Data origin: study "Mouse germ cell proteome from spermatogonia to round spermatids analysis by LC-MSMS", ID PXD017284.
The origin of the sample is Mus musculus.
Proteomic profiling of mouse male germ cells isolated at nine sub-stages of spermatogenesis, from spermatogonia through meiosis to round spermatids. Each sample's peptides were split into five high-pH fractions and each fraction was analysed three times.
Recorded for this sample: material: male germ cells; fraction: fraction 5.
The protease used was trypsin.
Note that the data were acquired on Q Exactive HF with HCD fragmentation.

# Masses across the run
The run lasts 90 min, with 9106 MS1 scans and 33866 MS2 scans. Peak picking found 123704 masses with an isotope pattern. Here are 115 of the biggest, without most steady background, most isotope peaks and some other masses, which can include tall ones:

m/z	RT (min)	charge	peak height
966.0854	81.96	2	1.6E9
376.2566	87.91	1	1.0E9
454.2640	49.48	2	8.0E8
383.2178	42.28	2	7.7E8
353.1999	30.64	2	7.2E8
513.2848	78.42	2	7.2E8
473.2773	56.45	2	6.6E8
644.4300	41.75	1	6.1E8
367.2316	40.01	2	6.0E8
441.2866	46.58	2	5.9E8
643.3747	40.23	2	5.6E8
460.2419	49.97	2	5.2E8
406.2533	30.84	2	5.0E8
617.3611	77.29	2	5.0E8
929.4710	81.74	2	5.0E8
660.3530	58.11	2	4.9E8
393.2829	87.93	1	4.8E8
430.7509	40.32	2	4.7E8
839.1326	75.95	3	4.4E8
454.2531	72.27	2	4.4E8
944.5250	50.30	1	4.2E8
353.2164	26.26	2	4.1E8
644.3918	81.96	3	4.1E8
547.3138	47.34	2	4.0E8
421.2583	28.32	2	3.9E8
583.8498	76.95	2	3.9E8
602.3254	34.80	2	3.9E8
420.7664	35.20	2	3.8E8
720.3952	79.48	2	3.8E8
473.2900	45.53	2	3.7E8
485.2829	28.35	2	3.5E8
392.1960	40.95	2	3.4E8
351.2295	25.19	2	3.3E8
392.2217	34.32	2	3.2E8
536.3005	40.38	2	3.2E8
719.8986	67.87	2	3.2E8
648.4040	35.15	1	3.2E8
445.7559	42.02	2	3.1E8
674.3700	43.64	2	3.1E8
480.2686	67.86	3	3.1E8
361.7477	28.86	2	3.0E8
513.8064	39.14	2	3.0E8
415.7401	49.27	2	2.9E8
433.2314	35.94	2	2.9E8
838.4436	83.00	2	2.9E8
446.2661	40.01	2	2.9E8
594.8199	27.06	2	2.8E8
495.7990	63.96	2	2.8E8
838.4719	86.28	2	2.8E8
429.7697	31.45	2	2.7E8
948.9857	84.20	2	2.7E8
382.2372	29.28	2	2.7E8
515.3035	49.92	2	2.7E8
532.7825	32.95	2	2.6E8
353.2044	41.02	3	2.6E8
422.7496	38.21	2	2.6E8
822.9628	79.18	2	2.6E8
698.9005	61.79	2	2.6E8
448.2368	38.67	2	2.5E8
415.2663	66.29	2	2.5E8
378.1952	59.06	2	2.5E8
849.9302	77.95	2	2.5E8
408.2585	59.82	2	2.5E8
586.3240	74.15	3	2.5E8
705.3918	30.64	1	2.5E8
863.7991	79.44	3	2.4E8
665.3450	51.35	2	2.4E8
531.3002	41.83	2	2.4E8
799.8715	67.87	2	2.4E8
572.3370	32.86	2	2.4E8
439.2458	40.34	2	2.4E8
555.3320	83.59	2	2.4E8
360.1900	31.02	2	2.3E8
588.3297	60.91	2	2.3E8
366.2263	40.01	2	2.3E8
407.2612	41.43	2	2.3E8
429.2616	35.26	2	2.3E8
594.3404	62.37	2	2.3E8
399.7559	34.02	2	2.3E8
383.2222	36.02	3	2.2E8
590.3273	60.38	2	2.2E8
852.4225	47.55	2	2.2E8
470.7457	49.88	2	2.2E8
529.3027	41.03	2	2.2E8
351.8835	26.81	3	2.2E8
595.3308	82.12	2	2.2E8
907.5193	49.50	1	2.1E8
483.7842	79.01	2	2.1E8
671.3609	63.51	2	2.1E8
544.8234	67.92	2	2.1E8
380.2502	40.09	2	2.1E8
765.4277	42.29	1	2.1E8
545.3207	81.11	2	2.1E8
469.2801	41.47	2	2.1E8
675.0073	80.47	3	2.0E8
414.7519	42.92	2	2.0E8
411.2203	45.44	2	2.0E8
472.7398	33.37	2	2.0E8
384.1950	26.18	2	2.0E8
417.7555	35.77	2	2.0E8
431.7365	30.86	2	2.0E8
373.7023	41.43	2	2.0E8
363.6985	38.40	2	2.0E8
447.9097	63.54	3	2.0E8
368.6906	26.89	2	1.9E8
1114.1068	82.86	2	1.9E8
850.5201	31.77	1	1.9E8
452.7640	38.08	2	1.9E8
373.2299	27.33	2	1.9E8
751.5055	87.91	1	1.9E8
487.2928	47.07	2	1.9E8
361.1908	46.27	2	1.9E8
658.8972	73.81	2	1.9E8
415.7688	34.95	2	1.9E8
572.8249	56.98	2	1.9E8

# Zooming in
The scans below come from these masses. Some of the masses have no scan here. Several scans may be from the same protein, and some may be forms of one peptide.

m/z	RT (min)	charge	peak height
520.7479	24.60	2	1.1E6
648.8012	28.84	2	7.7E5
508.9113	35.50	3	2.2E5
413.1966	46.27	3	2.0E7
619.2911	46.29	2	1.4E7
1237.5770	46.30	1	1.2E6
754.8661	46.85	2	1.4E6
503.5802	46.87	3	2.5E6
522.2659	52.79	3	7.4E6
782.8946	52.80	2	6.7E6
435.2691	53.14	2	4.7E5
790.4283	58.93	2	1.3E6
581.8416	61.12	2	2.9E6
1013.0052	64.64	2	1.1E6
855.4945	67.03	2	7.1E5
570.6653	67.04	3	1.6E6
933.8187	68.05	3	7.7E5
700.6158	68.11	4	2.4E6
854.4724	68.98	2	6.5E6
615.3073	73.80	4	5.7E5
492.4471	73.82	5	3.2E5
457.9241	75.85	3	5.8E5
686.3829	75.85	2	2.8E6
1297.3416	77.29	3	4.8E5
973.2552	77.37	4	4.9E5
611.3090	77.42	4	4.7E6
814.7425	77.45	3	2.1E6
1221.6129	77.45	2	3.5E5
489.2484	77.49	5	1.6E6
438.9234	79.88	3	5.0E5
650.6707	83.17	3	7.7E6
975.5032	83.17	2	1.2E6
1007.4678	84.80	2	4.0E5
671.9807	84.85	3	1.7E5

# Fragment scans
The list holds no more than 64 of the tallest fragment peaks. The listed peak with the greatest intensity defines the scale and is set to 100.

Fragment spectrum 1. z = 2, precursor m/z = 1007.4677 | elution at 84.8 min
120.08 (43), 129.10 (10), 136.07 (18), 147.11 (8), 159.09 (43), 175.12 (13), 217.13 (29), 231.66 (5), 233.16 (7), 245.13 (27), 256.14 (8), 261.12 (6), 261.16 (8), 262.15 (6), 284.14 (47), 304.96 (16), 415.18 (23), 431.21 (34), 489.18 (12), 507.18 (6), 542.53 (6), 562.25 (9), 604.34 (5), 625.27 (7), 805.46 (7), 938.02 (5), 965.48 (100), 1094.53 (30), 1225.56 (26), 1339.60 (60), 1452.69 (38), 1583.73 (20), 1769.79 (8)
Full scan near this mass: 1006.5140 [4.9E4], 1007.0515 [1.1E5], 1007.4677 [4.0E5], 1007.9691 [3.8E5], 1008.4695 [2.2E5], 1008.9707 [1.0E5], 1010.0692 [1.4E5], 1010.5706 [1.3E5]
Assignments: 175.12 is y1, 965.48 is y9, 1094.53 is y10, 1225.56 is y11, 1339.60 is y12, 1452.69 is y13, 1583.73 is y14, 1769.79 is y15, 245.13 is b2, 431.21 is b3, 562.25 is b4, 217.13 is a2, 256.14 is int(PW-CO), 261.12 is int(PY), 284.14 is int(PW), 415.18 is int(PWM), 120.08 is Imm-F, 136.07 is Imm-Y, 159.09 is Imm-W
Sequence: FPWMLNMEPYTVAGMAR 99%

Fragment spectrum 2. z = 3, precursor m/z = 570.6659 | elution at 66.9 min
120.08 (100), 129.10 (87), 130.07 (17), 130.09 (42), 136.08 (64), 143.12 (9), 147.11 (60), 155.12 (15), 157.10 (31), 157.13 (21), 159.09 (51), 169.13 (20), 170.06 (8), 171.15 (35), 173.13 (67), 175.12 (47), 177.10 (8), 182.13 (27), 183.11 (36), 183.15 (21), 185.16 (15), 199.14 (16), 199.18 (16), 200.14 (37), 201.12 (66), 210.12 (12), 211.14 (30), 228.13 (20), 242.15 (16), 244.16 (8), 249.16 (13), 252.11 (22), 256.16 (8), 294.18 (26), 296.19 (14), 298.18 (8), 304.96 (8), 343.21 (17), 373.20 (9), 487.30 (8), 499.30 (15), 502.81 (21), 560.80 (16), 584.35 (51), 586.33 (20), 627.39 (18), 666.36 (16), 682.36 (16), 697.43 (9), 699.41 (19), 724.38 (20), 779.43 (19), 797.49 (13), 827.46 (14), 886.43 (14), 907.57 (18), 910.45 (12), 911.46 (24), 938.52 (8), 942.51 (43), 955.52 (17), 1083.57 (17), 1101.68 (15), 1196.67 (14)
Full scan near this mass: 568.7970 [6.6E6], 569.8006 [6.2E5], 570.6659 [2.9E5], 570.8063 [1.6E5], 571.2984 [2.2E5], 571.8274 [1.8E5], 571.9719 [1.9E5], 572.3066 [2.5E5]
Assignments: 147.11 is y1, 373.20 is y3, 586.33 is y5, 699.41 is y6, 827.46 is y7, 955.52 is y8, 1083.57 is y9, 1196.67 is y10, 201.12 is b2, 129.10 is y1-H2O, 130.09 is y1-NH3, 130.07 is y2-NH3++, 938.52 is y8-NH3, 183.11 is b2-H2O, 296.19 is b3-H2O, 173.13 is a2
Sequence: ISLSILQQQLGRPEK 99%

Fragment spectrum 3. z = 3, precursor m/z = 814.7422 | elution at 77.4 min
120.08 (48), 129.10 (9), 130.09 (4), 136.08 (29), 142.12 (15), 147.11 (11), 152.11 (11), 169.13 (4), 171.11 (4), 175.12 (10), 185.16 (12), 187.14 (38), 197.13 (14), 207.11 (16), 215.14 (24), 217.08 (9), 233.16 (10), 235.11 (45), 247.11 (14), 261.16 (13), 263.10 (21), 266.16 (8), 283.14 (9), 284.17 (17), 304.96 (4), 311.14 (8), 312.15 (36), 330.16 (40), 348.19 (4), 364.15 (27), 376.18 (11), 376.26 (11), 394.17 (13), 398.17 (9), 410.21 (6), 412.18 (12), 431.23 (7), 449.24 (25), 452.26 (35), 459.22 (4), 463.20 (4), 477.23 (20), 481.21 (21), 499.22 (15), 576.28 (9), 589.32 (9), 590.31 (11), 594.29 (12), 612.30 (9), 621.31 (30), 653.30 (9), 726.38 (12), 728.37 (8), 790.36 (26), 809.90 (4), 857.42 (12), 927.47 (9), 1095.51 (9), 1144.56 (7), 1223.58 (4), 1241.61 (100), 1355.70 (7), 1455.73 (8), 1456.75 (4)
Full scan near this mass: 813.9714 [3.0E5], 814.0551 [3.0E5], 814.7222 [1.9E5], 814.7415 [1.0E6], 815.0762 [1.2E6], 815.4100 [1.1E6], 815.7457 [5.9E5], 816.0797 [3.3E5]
Assignments: 147.11 is y1, 284.17 is y2, 452.26 is y4, 589.32 is y5, 726.38 is y6, 857.42 is y7, 1144.56 is y10, 1241.61 is y11, 621.31 is y11++, 1455.73 is y13, 728.37 is y13++, 809.90 is y14++, 215.14 is b2, 330.16 is b3, 477.23 is b4, 590.31 is b5, 927.47 is b16++, 129.10 is y1-H2O, 130.09 is y1-NH3, 266.16 is y2-H2O, 612.30 is y11-H2O++, 197.13 is b2-H2O, 312.15 is b3-H2O, 459.22 is b4-H2O, 187.14 is a2, 449.24 is a4, 207.11 is int(SF-CO), 217.08 is int(TD), 233.16 is int(FL-CO), 235.11 is int(SF), 261.16 is int(FL), 263.10 is int(DF), 283.14 is int(FY-CO), 311.14 is int(FY), 348.19 is int(FLS), 364.15 is int(TDF), 376.18 is int(DFL), 394.17 is int(FYT-H2O), 398.17 is int(SFY), 412.18 is int(FYT), 499.22 is int(SFYT), 653.30 is int(PSTVMH), 120.08 is Imm-F, 136.08 is Imm-Y
Sequence: LTDFLSFYTLPSTVMHHPAHK 99%

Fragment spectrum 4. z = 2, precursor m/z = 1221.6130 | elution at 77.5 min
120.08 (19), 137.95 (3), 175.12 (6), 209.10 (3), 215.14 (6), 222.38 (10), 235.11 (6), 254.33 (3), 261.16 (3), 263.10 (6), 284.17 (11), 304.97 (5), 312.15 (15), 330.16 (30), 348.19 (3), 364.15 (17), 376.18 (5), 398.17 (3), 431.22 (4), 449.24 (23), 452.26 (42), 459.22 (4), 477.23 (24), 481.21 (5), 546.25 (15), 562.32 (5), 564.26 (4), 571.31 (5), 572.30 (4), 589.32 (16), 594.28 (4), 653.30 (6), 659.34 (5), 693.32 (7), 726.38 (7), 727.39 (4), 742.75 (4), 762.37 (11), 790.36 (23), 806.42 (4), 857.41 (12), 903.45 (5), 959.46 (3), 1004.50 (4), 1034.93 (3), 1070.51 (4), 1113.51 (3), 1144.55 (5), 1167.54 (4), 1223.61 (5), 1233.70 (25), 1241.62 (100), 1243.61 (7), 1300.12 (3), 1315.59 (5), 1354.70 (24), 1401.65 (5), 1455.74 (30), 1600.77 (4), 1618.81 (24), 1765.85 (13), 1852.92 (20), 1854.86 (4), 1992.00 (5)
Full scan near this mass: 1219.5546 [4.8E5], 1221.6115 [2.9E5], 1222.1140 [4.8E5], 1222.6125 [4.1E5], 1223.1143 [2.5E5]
Same neutral mass as scan 3, in a different charge state and at about the same time. Shared peaks include that scan's y2, y4, y5, y6, y7, y10, y11 and y13.
Assignments: 284.17 is y2, 452.26 is y4, 589.32 is y5, 726.38 is y6, 857.41 is y7, 1144.55 is y10, 1241.62 is y11, 1354.70 is y12, 1455.74 is y13, 1618.81 is y14, 1765.85 is y15, 1852.92 is y16, 215.14 is b2, 330.16 is b3, 477.23 is b4, 1223.61 is y11-H2O, 312.15 is b3-H2O, 459.22 is b4-H2O, 572.30 is b5-H2O, 659.34 is b6-H2O, 806.42 is b7-H2O, 1070.51 is b9-H2O, 449.24 is a4, 209.10 is int(AH), 235.11 is int(SF), 261.16 is int(FL), 263.10 is int(DF), 348.19 is int(FLS), 364.15 is int(TDF), 376.18 is int(DFL), 398.17 is int(SFY), 653.30 is int(PSTVMH), 120.08 is Imm-F
Sequence: LTDFLSFYTLPSTVMHHPAHK 99%

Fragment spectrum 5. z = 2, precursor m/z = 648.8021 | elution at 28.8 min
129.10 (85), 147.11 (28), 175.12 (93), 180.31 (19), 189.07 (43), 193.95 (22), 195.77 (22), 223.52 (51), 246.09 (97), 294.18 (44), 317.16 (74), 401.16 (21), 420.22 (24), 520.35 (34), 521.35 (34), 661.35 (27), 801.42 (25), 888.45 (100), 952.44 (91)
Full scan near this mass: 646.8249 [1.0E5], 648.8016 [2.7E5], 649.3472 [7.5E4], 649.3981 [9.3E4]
Assignments: 175.12 is y1, 420.22 is y4, 661.35 is y7, 952.44 is y10, 189.07 is b2, 246.09 is b3, 888.45 is y10-CH4SO
Sequence: MGGVSGM[+15.9949]AGLGSTR 90%

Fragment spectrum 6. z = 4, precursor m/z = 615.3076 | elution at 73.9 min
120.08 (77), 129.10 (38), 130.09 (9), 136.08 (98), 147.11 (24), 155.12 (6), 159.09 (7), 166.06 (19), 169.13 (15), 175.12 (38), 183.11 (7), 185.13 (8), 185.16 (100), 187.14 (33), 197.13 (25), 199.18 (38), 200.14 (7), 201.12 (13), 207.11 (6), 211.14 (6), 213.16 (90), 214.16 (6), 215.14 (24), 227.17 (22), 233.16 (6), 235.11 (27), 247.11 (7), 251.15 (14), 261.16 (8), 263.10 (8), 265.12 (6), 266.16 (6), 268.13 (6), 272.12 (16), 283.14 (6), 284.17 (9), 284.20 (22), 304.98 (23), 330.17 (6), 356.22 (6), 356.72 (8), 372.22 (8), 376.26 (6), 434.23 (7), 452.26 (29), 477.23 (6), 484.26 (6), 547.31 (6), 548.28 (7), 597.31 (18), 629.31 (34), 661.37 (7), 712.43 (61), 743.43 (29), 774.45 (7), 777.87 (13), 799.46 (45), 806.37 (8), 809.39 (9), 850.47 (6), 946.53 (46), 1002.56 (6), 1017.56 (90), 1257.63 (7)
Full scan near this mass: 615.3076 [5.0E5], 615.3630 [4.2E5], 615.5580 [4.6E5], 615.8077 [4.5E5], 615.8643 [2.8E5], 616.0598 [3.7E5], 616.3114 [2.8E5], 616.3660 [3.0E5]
Compared with scan 4, the neutral mass is about 15.99 Da heavier. The peaks in common include that scan's b2, b4 and y4.
Assignments: 147.11 is y1, 452.26 is y4, 629.31 is y11++, 215.14 is b2, 477.23 is b4, 129.10 is y1-H2O, 130.09 is y1-NH3, 266.16 is y2-H2O, 597.31 is y11-CH4SO++, 809.39 is y14-NH3++, 197.13 is b2-H2O, 187.14 is a2, 120.08 is Imm-F, 136.08 is Imm-Y
Sequence: LTDFLSFYTLPSTVM[+15.9949]HHPAHK 90%
Probable co-eluting peptide: VLAFSPVIIDR, charge 2, m/z 615.36; its peaks: 175.12 is y1, 213.16 is b2, 284.20 is b3, 712.43 is y6, 799.46 is y7, 946.53 is y8, 1017.56 is y9

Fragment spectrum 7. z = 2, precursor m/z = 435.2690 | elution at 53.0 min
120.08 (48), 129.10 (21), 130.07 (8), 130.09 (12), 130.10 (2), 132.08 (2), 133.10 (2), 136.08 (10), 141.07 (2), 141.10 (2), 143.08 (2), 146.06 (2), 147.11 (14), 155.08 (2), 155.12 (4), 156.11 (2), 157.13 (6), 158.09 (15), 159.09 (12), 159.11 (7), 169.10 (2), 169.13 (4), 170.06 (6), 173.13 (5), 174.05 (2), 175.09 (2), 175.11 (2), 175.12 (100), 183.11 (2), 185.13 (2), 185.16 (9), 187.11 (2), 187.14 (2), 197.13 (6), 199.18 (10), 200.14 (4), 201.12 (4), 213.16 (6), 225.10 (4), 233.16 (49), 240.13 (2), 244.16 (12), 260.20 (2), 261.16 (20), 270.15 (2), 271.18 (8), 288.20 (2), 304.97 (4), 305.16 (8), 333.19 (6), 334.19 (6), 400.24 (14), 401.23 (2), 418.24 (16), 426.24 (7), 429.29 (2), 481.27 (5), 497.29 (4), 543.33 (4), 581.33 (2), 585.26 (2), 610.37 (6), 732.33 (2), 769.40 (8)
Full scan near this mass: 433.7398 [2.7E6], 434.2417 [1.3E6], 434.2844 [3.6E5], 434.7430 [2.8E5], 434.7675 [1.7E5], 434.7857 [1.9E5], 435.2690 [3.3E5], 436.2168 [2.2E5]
Assignments: none made
Sequence: not identified

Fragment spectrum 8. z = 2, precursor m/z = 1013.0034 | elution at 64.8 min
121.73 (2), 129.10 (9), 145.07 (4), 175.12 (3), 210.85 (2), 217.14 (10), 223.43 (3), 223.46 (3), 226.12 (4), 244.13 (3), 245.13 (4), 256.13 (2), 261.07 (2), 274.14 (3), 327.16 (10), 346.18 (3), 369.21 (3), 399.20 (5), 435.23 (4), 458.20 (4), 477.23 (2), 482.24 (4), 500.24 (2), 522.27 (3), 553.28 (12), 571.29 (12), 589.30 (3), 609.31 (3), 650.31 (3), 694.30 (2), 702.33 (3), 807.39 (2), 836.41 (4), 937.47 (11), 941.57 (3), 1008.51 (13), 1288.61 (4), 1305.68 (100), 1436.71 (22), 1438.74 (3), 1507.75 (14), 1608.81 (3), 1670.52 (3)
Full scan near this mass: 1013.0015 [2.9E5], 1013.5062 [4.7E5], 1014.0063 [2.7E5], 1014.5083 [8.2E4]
Assignments: 175.12 is y1, 435.23 is y3, 522.27 is y4, 650.31 is y5, 836.41 is y7, 937.47 is y8, 1008.51 is y9, 1305.68 is y12, 1436.71 is y13, 1507.75 is y14, 1608.81 is y15, 245.13 is b2, 346.18 is b3, 589.30 is b6, 399.20 is b4-H2O, 500.24 is b5-H2O, 571.29 is b6-H2O, 702.33 is b7-H2O, 217.14 is a2, 226.12 is int(ATA-H2O), 244.13 is int(ATA), 369.21 is int(PTVA)
Sequence: MLTATAMPTVATSVQSPYR 99%

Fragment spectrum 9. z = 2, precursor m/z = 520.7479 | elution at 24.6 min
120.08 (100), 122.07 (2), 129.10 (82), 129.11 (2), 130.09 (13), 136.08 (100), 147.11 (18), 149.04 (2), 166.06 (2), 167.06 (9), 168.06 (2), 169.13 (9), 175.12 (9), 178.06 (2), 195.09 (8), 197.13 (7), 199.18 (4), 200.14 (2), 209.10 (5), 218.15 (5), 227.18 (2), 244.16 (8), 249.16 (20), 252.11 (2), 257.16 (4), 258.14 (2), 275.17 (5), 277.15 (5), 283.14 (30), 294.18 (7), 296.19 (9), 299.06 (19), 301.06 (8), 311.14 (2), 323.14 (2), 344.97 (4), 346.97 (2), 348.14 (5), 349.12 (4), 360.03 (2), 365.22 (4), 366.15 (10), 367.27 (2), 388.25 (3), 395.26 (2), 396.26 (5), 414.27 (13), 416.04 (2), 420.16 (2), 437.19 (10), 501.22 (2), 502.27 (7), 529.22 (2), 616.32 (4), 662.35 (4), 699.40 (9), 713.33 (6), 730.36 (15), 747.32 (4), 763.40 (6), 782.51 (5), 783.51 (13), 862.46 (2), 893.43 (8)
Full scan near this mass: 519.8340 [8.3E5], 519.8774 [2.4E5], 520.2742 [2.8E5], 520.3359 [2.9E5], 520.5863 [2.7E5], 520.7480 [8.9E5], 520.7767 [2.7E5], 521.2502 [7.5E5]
Assignments: 147.11 is y1, 294.18 is y2, 365.22 is y3, 502.27 is y4, 616.32 is y5, 730.36 is y6, 893.43 is y7, 311.14 is b2, 747.32 is b6, 129.10 is y1-H2O, 130.09 is y1-NH3, 277.15 is y2-NH3, 713.33 is y6-NH3, 283.14 is a2, 209.10 is int(HA), 252.11 is int(NH), 323.14 is int(NHA), 366.15 is int(NNH), 437.19 is int(NNHA), 529.22 is int(YNNH), 120.08 is Imm-F, 136.08 is Imm-Y
Sequence: FYNNHAFK 99%

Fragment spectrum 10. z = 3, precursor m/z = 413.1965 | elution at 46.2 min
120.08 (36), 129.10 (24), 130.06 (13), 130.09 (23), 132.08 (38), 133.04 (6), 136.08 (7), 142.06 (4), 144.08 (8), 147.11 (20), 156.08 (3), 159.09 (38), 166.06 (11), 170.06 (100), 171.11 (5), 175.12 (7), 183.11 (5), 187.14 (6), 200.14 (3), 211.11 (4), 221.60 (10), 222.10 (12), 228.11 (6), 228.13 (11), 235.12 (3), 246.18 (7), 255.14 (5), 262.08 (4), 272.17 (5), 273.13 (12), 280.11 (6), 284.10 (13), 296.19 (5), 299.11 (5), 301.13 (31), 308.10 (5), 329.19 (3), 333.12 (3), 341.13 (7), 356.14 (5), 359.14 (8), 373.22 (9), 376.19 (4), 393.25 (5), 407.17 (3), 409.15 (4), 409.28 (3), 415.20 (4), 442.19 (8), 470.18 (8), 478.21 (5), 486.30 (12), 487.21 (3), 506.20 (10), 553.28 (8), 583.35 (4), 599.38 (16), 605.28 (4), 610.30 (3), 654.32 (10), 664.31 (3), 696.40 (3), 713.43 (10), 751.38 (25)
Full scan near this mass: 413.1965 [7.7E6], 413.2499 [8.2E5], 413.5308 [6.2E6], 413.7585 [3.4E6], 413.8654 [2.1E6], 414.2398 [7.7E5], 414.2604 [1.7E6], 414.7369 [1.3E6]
Assignments: 147.11 is y1, 246.18 is y2, 393.25 is y3, 553.28 is y4, 654.32 is y5, 751.38 is y6, 376.19 is y6++, 487.21 is b3, 129.10 is y1-H2O, 130.09 is y1-NH3, 341.13 is int(PTC[+57.0215]-H2O), 359.14 is int(PTC[+57.0215]), 407.17 is int(C[+57.0215]FV), 409.15 is int(TC[+57.0215]F), 506.20 is int(PTC[+57.0215]F), 605.28 is int(PTC[+57.0215]FV), 120.08 is Imm-F, 133.04 is Imm-C(cam), 136.08 is Imm-Y, 159.09 is Imm-W
Sequence: WYHPTC[+57.0215]FVK 99%

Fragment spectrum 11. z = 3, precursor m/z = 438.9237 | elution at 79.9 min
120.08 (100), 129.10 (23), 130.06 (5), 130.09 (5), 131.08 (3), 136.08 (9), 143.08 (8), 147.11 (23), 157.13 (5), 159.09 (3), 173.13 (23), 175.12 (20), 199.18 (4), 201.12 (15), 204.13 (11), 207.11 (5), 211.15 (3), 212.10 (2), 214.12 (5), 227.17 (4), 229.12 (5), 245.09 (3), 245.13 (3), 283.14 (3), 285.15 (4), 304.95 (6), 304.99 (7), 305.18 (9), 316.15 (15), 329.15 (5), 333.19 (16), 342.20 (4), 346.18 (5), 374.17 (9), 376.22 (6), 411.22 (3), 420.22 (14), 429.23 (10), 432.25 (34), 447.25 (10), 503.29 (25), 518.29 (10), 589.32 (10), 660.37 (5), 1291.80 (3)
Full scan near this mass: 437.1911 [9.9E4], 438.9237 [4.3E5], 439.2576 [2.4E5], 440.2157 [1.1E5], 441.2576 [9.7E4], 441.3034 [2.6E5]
Assignments: 147.11 is y1, 204.13 is y2, 305.18 is y3, 376.22 is y4, 447.25 is y5, 518.29 is y6, 589.32 is y7, 660.37 is y8, 201.12 is b2, 316.15 is b3, 429.23 is b4, 129.10 is y1-H2O, 130.09 is y1-NH3, 411.22 is b4-H2O, 173.13 is a2, 214.12 is int(AAA), 285.15 is int(AAAA), 342.20 is int(LDL)
Sequence: SLDLLLAAAAATGK 99%

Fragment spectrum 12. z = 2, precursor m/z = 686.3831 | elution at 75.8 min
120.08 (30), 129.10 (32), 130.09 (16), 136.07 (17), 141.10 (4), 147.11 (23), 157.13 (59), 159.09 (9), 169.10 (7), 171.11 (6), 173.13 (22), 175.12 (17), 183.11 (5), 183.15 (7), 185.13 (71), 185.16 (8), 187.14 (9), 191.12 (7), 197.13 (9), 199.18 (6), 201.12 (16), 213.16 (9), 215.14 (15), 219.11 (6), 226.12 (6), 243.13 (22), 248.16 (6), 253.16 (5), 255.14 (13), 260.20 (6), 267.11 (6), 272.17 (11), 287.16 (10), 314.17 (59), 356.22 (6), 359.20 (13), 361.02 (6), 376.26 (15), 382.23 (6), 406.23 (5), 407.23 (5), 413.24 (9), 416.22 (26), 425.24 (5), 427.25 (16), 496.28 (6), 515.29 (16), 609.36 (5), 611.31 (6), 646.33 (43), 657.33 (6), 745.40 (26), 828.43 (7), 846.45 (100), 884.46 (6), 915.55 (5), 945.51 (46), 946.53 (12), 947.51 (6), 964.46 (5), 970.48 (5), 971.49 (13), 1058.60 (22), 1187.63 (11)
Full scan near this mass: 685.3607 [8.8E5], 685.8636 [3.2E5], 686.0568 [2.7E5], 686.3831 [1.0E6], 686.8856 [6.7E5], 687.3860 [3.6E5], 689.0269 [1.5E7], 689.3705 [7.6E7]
Assignments: 175.12 is y1, 272.17 is y2, 359.20 is y3, 416.22 is y4, 515.29 is y5, 646.33 is y6, 745.40 is y7, 846.45 is y8, 945.51 is y9, 1058.60 is y10, 1187.63 is y11, 185.13 is b2, 314.17 is b3, 427.25 is b4, 255.14 is y2-NH3, 828.43 is y8-H2O, 609.36 is b6-H2O, 157.13 is a2, 173.13 is int(VT-CO), 183.11 is int(VT-H2O), 185.16 is int(LV-CO), 201.12 is int(VT), 213.16 is int(LV), 215.14 is int(LE-CO), 243.13 is int(LE), 356.22 is int(LEL)
Sequence: ALELVTVMVGSPR 99%

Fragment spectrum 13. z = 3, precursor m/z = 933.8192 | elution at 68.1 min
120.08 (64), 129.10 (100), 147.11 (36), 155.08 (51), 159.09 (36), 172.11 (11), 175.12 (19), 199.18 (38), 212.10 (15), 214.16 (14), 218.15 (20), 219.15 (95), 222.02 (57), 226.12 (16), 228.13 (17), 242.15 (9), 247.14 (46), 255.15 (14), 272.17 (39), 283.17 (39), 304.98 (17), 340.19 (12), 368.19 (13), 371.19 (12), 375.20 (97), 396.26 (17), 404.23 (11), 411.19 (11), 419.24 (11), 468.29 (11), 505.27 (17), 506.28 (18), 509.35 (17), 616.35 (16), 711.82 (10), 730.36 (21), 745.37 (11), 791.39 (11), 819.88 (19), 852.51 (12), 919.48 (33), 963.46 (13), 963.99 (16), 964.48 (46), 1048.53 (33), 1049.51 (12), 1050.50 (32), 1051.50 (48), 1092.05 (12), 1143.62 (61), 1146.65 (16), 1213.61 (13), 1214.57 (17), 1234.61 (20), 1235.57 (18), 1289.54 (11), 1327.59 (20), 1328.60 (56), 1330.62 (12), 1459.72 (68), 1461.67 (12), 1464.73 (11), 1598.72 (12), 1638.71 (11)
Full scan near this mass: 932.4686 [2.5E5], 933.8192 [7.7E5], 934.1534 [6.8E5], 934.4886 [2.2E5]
Assignments: 175.12 is y1, 272.17 is y2, 419.24 is y3, 919.48 is y7, 1048.53 is y8, 1234.61 is y9, 1459.72 is y11, 730.36 is y11++, 963.99 is y15++, 247.14 is b2, 375.20 is b3, 255.15 is y2-NH3, 219.15 is a2, 340.19 is int(PLE), 371.19 is int(QLE), 120.08 is Imm-F, 159.09 is Imm-W
Sequence: FVQLEGAKPLEKPQWESHYLFPR 90%
Probable co-eluting peptide: LLGPGVNYSGC[+57.0215]QITWAK, charge 2, m/z 932.47; its peaks: 147.11 is y1, 218.15 is y2, 404.23 is y3, 505.27 is y4, 963.46 is y8, 1050.50 is y9

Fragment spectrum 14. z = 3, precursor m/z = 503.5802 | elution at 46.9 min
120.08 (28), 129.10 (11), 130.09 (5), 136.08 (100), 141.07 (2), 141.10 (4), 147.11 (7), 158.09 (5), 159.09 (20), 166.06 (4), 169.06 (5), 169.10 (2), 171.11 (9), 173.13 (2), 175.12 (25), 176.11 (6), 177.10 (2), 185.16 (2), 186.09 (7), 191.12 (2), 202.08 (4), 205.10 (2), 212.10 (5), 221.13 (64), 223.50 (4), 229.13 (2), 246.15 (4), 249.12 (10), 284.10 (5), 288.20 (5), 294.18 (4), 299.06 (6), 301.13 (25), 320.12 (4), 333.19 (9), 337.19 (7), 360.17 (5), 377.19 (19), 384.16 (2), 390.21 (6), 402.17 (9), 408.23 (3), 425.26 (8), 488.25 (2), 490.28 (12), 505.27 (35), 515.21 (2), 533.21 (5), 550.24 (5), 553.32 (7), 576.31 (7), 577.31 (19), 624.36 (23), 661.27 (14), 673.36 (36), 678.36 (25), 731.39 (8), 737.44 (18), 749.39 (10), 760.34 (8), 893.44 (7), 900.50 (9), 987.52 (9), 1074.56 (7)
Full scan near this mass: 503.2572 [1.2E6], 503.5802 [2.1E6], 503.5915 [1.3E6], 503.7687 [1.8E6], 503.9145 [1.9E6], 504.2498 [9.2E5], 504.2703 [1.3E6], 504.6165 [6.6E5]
Assignments: 175.12 is y1, 246.15 is y2, 377.19 is y3, 490.28 is y4, 577.31 is y5, 678.36 is y6, 749.39 is y7, 301.13 is b2, 402.17 is b3, 533.21 is b4, 661.27 is b5, 760.34 is b6, 158.09 is y1-NH3, 229.13 is y2-NH3, 360.17 is y3-NH3, 731.39 is y7-H2O, 384.16 is b3-H2O, 515.21 is b4-H2O, 136.08 is Imm-Y
Sequence: YHTMQVATSIMAR 99%
Probable co-eluting peptide: IGYPAPNFK, charge 2, m/z 503.77; its peaks: 147.11 is y1, 171.11 is b2, 294.18 is y2, 505.27 is y4, 576.31 is y5, 673.36 is y6, 893.44 is y8

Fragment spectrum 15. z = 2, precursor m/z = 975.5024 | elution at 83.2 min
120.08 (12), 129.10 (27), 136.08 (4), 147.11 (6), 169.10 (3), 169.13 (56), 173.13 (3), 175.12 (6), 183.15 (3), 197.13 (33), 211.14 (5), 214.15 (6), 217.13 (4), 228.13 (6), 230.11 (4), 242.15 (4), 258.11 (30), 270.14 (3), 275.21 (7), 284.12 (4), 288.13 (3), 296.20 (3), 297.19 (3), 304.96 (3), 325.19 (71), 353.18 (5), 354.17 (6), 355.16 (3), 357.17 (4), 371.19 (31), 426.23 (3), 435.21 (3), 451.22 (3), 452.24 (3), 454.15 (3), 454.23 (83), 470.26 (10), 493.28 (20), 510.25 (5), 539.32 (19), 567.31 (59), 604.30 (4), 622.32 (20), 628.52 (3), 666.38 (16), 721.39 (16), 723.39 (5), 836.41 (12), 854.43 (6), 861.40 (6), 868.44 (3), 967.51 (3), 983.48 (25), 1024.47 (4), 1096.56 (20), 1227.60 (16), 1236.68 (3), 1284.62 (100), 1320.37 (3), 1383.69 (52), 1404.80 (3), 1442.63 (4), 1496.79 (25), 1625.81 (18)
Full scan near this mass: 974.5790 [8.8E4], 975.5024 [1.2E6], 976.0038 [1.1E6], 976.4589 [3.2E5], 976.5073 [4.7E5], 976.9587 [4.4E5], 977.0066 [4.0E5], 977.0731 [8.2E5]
Assignments: 147.11 is y1, 275.21 is y2, 493.28 is y4, 622.32 is y5, 721.39 is y6, 836.41 is y7, 983.48 is y8, 1096.56 is y9, 1227.60 is y10, 1284.62 is y11, 1383.69 is y12, 1496.79 is y13, 1625.81 is y14, 197.13 is b2, 325.19 is b3, 454.23 is b4, 567.31 is b5, 666.38 is b6, 723.39 is b7, 854.43 is b8, 967.51 is b9, 129.10 is y1-H2O, 604.30 is y5-H2O, 868.44 is y15-H2O++, 169.13 is a2, 297.19 is a3, 426.23 is a4, 539.32 is a5, 228.13 is int(VQ), 230.11 is int(QE-CO), 258.11 is int(QE), 353.18 is int(QEL-H2O), 357.17 is int(VQE), 371.19 is int(QEL), 470.26 is int(VQEL), 120.08 is Imm-F
Sequence: PVQELVGMIFDVESMKK 99%

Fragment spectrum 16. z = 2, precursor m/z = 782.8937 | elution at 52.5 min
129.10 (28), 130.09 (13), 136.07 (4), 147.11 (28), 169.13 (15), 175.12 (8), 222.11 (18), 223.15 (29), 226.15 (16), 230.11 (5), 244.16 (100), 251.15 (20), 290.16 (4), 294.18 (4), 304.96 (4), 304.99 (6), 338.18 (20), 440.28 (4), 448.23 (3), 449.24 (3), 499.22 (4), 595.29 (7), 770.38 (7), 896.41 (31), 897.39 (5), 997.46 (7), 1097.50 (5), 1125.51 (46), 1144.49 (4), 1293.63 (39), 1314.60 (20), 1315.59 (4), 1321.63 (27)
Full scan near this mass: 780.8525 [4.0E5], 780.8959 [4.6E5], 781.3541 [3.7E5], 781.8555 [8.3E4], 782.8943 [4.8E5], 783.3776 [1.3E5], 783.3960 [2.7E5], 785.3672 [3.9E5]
Assignments: 147.11 is y1, 244.16 is y2, 440.28 is y4, 448.23 is b3, 595.29 is b4, 896.41 is b6, 997.46 is b7, 499.22 is b7++, 1125.51 is b8, 1321.63 is b10, 129.10 is y1-H2O, 130.09 is y1-NH3, 226.15 is y2-H2O, 1293.63 is a10, 230.11 is int(TQ), 136.07 is Imm-Y
Sequence: RYQFWDTQPVPK 99%

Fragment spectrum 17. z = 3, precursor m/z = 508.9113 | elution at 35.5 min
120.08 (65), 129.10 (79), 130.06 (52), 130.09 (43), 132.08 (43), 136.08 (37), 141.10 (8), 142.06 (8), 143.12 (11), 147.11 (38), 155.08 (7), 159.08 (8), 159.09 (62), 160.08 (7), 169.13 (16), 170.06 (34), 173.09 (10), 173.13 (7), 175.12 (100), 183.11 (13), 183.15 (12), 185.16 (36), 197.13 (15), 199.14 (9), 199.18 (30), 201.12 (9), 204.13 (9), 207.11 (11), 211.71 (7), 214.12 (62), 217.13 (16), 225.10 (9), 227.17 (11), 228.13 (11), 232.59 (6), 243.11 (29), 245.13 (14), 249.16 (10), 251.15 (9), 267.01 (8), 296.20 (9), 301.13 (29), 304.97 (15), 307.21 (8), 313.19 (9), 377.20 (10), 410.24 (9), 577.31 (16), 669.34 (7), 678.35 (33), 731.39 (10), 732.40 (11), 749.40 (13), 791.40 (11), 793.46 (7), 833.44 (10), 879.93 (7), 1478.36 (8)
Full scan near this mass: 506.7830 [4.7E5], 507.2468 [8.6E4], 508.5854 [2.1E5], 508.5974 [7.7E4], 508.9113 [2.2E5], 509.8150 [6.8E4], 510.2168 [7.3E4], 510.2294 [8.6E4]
Against scan 14, this peptide measures about 15.99 Da heavier. Recurring here: that scan's b2, y1, y3, y5, y6 and y7.
Assignments: 175.12 is y1, 377.20 is y3, 577.31 is y5, 678.35 is y6, 749.40 is y7, 301.13 is b2, 731.39 is y7-H2O, 142.06 is b2-H2O++, 136.08 is Imm-Y
Sequence: YHTM[+15.9949]QVATSIMAR 99%

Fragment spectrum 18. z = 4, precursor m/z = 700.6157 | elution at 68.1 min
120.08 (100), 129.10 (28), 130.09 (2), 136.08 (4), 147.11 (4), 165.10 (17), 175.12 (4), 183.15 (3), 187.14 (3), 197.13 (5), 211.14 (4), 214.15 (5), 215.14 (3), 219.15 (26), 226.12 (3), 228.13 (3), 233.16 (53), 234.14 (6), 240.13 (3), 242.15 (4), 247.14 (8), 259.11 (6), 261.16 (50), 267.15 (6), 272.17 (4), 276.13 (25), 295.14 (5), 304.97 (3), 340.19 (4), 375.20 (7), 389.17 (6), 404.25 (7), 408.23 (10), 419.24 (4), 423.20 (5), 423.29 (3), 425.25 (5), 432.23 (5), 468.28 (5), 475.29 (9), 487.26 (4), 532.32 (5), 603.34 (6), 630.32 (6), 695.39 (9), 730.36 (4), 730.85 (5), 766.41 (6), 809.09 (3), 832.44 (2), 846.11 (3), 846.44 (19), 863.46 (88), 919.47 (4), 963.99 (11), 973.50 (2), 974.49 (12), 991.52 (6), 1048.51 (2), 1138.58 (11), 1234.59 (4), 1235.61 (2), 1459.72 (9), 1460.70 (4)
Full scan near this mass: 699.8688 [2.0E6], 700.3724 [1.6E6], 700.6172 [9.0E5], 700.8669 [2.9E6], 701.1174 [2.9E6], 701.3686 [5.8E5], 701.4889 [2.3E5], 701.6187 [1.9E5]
The same neutral mass as scan 13, at another charge and at about the same time. Recurring here: scan 13's y2, y3, y7, y8, y9, y11, y11++ and y15++.
Assignments: 175.12 is y1, 272.17 is y2, 419.24 is y3, 532.32 is y4, 695.39 is y5, 832.44 is y6, 919.47 is y7, 1048.51 is y8, 1234.59 is y9, 1459.72 is y11, 730.36 is y11++, 963.99 is y15++, 809.09 is y20+++, 247.14 is b2, 375.20 is b3, 219.15 is a2, 340.19 is int(PLE), 468.28 is int(KPLE), 120.08 is Imm-F, 136.08 is Imm-Y, 730.85 is y11++ M+1
Sequence: FVQLEGAKPLEKPQWESHYLFPR 99%
Probable co-eluting peptide: LFFQPYQAGLSK, charge 2, m/z 699.87; its peaks: 147.11 is y1, 234.14 is y2, 261.16 is b2, 404.25 is y4, 408.23 is b3, 475.29 is y5, 603.34 is y6, 766.41 is y7, 863.46 is y8, 991.52 is y9, 1138.58 is y10

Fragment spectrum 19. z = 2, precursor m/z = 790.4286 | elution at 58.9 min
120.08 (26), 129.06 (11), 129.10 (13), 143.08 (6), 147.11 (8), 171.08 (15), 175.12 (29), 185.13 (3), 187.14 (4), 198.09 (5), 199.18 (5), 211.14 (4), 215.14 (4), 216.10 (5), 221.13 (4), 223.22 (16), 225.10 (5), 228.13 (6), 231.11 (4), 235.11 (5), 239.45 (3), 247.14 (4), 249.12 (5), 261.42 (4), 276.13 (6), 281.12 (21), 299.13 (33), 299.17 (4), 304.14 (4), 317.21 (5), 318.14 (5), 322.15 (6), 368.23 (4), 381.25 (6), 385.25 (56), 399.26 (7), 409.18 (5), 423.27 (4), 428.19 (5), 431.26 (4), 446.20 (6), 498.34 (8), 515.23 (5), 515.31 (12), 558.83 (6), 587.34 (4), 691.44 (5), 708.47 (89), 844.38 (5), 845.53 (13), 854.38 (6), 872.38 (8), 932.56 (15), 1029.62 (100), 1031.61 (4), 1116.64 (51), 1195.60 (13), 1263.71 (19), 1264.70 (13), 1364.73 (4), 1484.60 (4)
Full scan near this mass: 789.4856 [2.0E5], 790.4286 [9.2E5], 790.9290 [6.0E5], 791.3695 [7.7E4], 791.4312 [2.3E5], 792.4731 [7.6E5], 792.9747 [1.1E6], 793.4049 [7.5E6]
Assignments: 175.12 is y1, 385.25 is y3, 498.34 is y4, 708.47 is y6, 845.53 is y7, 423.27 is y7++, 932.56 is y8, 1029.62 is y9, 515.31 is y9++, 1116.64 is y10, 558.83 is y10++, 1263.71 is y11, 129.06 is b2, 216.10 is b3, 872.38 is b9, 1195.60 is b12, 368.23 is y3-NH3, 691.44 is y6-NH3, 198.09 is b3-H2O, 299.13 is b4-H2O, 446.20 is b5-H2O, 854.38 is b9-H2O, 211.14 is int(PL), 221.13 is int(TF-CO), 225.10 is int(SH), 231.11 is int(TF-H2O), 235.11 is int(FS), 249.12 is int(TF), 322.15 is int(PSH), 409.18 is int(SPSH), 120.08 is Imm-F
Sequence: GASTFSPSHPLLPLR 99%

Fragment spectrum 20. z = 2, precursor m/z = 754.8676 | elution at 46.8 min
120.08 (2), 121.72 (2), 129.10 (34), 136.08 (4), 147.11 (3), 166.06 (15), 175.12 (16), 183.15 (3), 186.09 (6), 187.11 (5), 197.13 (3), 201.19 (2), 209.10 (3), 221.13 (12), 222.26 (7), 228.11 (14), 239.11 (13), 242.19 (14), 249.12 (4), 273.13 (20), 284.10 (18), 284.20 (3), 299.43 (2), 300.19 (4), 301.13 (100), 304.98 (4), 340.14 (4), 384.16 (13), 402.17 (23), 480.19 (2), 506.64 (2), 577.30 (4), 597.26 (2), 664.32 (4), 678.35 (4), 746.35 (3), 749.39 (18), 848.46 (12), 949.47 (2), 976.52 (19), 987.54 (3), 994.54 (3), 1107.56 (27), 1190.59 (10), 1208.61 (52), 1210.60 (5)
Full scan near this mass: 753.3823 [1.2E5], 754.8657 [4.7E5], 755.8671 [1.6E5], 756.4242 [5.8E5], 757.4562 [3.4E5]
The same neutral mass as scan 14, at another charge and at about the same time. Recurring here: that scan's b2, b3, y1, y5, y6 and y7.
Assignments: 175.12 is y1, 577.30 is y5, 678.35 is y6, 749.39 is y7, 848.46 is y8, 976.52 is y9, 1107.56 is y10, 1208.61 is y11, 301.13 is b2, 402.17 is b3, 1190.59 is y11-H2O, 384.16 is b3-H2O, 273.13 is a2, 746.35 is parent-NH3++, 239.11 is int(HT), 136.08 is Imm-Y
Sequence: YHTMQVATSIMAR 99%

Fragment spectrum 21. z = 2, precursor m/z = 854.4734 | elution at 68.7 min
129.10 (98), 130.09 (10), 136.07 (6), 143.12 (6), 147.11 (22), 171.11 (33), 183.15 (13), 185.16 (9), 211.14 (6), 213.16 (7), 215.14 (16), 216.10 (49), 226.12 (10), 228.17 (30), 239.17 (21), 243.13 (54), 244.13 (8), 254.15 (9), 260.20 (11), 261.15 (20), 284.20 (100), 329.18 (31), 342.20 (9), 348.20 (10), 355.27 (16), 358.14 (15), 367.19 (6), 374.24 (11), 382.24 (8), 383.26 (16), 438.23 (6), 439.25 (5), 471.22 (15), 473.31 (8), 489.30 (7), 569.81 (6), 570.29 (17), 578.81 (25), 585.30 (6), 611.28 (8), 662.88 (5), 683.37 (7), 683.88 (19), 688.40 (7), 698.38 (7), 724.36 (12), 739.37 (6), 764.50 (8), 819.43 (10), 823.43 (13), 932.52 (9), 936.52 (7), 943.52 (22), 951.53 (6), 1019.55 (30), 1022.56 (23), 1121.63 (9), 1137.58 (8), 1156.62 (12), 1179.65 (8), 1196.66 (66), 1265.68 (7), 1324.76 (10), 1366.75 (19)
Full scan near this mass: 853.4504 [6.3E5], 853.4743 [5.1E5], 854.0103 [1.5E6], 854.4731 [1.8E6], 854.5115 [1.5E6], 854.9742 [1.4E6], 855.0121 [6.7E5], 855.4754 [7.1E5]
Assignments: 147.11 is y1, 260.20 is y2, 489.30 is y4, 688.40 is y6, 819.43 is y7, 932.52 is y8, 1019.55 is y9, 1156.62 is y10, 578.81 is y10++, 1366.75 is y12, 683.88 is y12++, 243.13 is b2, 342.20 is b3, 439.25 is b4, 129.10 is y1-H2O, 130.09 is y1-NH3, 569.81 is y10-H2O++, 570.29 is y10-NH3++, 215.14 is a2, 348.20 is int(PLH)
Sequence: IEVPLHSLMAQTQLK 99%

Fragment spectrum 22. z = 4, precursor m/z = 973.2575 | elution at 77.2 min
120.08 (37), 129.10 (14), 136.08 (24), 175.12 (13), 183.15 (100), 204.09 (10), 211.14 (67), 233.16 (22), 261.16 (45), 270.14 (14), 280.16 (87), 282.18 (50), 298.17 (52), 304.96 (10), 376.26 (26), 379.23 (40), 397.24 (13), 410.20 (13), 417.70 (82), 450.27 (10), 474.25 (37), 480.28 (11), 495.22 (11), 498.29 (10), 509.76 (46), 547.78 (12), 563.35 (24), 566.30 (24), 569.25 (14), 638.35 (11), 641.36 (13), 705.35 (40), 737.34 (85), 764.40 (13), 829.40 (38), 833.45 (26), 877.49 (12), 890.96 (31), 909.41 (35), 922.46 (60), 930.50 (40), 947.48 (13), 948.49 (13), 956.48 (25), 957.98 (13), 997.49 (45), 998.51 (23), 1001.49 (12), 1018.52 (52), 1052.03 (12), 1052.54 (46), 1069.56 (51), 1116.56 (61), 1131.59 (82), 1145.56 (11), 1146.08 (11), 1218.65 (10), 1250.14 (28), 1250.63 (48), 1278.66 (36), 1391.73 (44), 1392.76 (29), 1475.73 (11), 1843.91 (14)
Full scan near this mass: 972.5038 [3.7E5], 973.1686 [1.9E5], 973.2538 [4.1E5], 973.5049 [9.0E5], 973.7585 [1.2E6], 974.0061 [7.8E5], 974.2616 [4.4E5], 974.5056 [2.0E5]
Assignments: 495.22 is y4, 705.35 is y6, 833.45 is y7, 948.49 is y8, 1116.56 is y10, 1475.73 is y14, 1843.91 is y18, 922.46 is y18++, 957.98 is y19++, 1001.49 is y20++, 1052.03 is y21++, 1250.14 is y25++, 261.16 is b2, 829.40 is b8, 997.49 is b10, 1278.66 is b13, 1391.73 is b14, 129.10 is y1-H2O, 641.36 is y6-CH4SO, 566.30 is b5-H2O, 233.16 is a2, 270.14 is int(APT), 280.16 is int(PLS-H2O), 282.18 is int(APL), 298.17 is int(PLS), 379.23 is int(PAPL), 397.24 is int(PLSV), 450.27 is int(PAPLA), 498.29 is int(PLSVT), 563.35 is int(PAPLAL), 569.25 is int(PPESSA), 120.08 is Imm-F, 1250.63 is y25++ M+1
Sequence: IFPPESSAPAPLALPLSVTSAPTAVNSSAPADKPLSNM[+15.9949]K 90%

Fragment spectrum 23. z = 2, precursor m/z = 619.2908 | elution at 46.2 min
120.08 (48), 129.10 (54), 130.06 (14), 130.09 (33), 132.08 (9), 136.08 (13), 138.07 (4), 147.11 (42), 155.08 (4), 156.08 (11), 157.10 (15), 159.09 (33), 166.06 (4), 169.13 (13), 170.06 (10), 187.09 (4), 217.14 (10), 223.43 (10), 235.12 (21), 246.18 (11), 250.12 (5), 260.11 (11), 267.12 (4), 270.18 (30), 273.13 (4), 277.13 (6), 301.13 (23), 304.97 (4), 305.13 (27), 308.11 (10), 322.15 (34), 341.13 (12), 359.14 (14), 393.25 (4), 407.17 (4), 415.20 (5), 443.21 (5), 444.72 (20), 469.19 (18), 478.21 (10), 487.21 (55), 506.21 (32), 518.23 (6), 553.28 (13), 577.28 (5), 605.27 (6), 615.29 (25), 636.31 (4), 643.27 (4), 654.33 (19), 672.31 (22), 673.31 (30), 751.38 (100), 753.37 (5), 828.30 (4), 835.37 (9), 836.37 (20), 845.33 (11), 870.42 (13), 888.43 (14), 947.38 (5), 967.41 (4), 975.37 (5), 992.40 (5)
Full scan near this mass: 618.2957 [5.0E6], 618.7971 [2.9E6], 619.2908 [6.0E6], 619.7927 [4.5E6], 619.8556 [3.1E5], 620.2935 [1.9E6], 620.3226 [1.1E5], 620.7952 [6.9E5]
Same neutral mass as scan 10, at another charge and at about the same time. Recurring here: scan 10's b3, y1, y2, y3, y4, y5 and y6.
Assignments: 147.11 is y1, 246.18 is y2, 393.25 is y3, 553.28 is y4, 654.33 is y5, 751.38 is y6, 888.43 is y7, 444.72 is y7++, 487.21 is b3, 845.33 is b6, 992.40 is b7, 129.10 is y1-H2O, 130.09 is y1-NH3, 636.31 is y5-H2O, 870.42 is y7-H2O, 469.19 is b3-H2O, 322.15 is a2, 235.12 is int(HP), 273.13 is int(YH-CO), 301.13 is int(YH), 308.11 is int(C[+57.0215]F), 341.13 is int(PTC[+57.0215]-H2O), 359.14 is int(PTC[+57.0215]), 407.17 is int(C[+57.0215]FV), 506.21 is int(PTC[+57.0215]F), 605.27 is int(PTC[+57.0215]FV), 120.08 is Imm-F, 136.08 is Imm-Y, 159.09 is Imm-W
Sequence: WYHPTC[+57.0215]FVK 99%

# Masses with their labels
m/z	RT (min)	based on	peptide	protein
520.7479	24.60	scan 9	FYNNHAFK	Spa17
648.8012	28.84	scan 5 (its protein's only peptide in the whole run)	MGGVSGM[+15.9949]AGLGSTR	Med4 (rests on one peptide)
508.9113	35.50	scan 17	YHTM[+15.9949]QVATSIMAR	Noc4l
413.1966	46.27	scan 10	WYHPTC[+57.0215]FVK	Parp1
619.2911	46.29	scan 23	WYHPTC[+57.0215]FVK	Parp1
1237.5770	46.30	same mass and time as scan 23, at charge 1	WYHPTC[+57.0215]FVK	Parp1
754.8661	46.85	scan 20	YHTMQVATSIMAR	Noc4l
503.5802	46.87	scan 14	YHTMQVATSIMAR	Noc4l
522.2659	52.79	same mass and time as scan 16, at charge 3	RYQFWDTQPVPK	Nmt2
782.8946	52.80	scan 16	RYQFWDTQPVPK	Nmt2
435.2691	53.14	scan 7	unknown	-
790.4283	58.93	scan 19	GASTFSPSHPLLPLR	Camsap1
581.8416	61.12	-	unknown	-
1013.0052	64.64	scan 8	MLTATAMPTVATSVQSPYR	Usp24
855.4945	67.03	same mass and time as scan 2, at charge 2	ISLSILQQQLGRPEK	Gtf3c3
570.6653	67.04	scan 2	ISLSILQQQLGRPEK	Gtf3c3
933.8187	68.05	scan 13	FVQLEGAKPLEKPQWESHYLFPR	Noc4l
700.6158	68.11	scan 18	FVQLEGAKPLEKPQWESHYLFPR	Noc4l
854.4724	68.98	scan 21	IEVPLHSLMAQTQLK	Hsph1
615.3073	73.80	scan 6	LTDFLSFYTLPSTVM[+15.9949]HHPAHK	Nmt2
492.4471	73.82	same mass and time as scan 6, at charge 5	LTDFLSFYTLPSTVM[+15.9949]HHPAHK	Nmt2
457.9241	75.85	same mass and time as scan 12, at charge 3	ALELVTVMVGSPR	Galk1
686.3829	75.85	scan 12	ALELVTVMVGSPR	Galk1
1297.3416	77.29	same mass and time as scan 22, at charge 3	IFPPESSAPAPLALPLSVTSAPTAVNSSAPADKPLSNM[+15.9949]K	Parp1
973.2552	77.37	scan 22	IFPPESSAPAPLALPLSVTSAPTAVNSSAPADKPLSNM[+15.9949]K	Parp1
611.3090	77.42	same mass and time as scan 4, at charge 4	LTDFLSFYTLPSTVMHHPAHK	Nmt2
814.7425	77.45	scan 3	LTDFLSFYTLPSTVMHHPAHK	Nmt2
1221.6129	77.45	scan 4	LTDFLSFYTLPSTVMHHPAHK	Nmt2
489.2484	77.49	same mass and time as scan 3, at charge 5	LTDFLSFYTLPSTVMHHPAHK	Nmt2
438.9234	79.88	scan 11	SLDLLLAAAAATGK	Med24
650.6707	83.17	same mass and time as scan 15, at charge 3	PVQELVGMIFDVESMKK	Parp1
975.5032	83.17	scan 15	PVQELVGMIFDVESMKK	Parp1
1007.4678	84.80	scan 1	FPWMLNMEPYTVAGMAR	Usp24
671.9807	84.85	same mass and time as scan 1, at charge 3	FPWMLNMEPYTVAGMAR	Usp24

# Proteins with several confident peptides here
- Scans 1 and 8: 2 peptides of Ubiquitin carboxyl-terminal hydrolase 24 (Usp24, B1AY13). These scans cover residues 896-914 and 1903-1919 of its 2617 residues.
- Scans 3, 4, 6 and 16: 2 peptides of Glycylpeptide N-tetradecanoyltransferase 2 (Nmt2, O70311). These scans cover residues 149-160 and 427-447 of its 529 residues.
- Scans 10, 15, 22 and 23: 3 peptides of Poly [ADP-ribose] polymerase (Parp1, Q921K2). These scans cover residues 157-165, 357-395 and 668-684 of its 1014 residues.
- Scans 13, 14, 17, 18 and 20: 2 peptides of Nucleolar complex protein 4 homolog (Noc4l, Q8BHY2). These scans cover residues 125-147 and 182-194 of its 516 residues.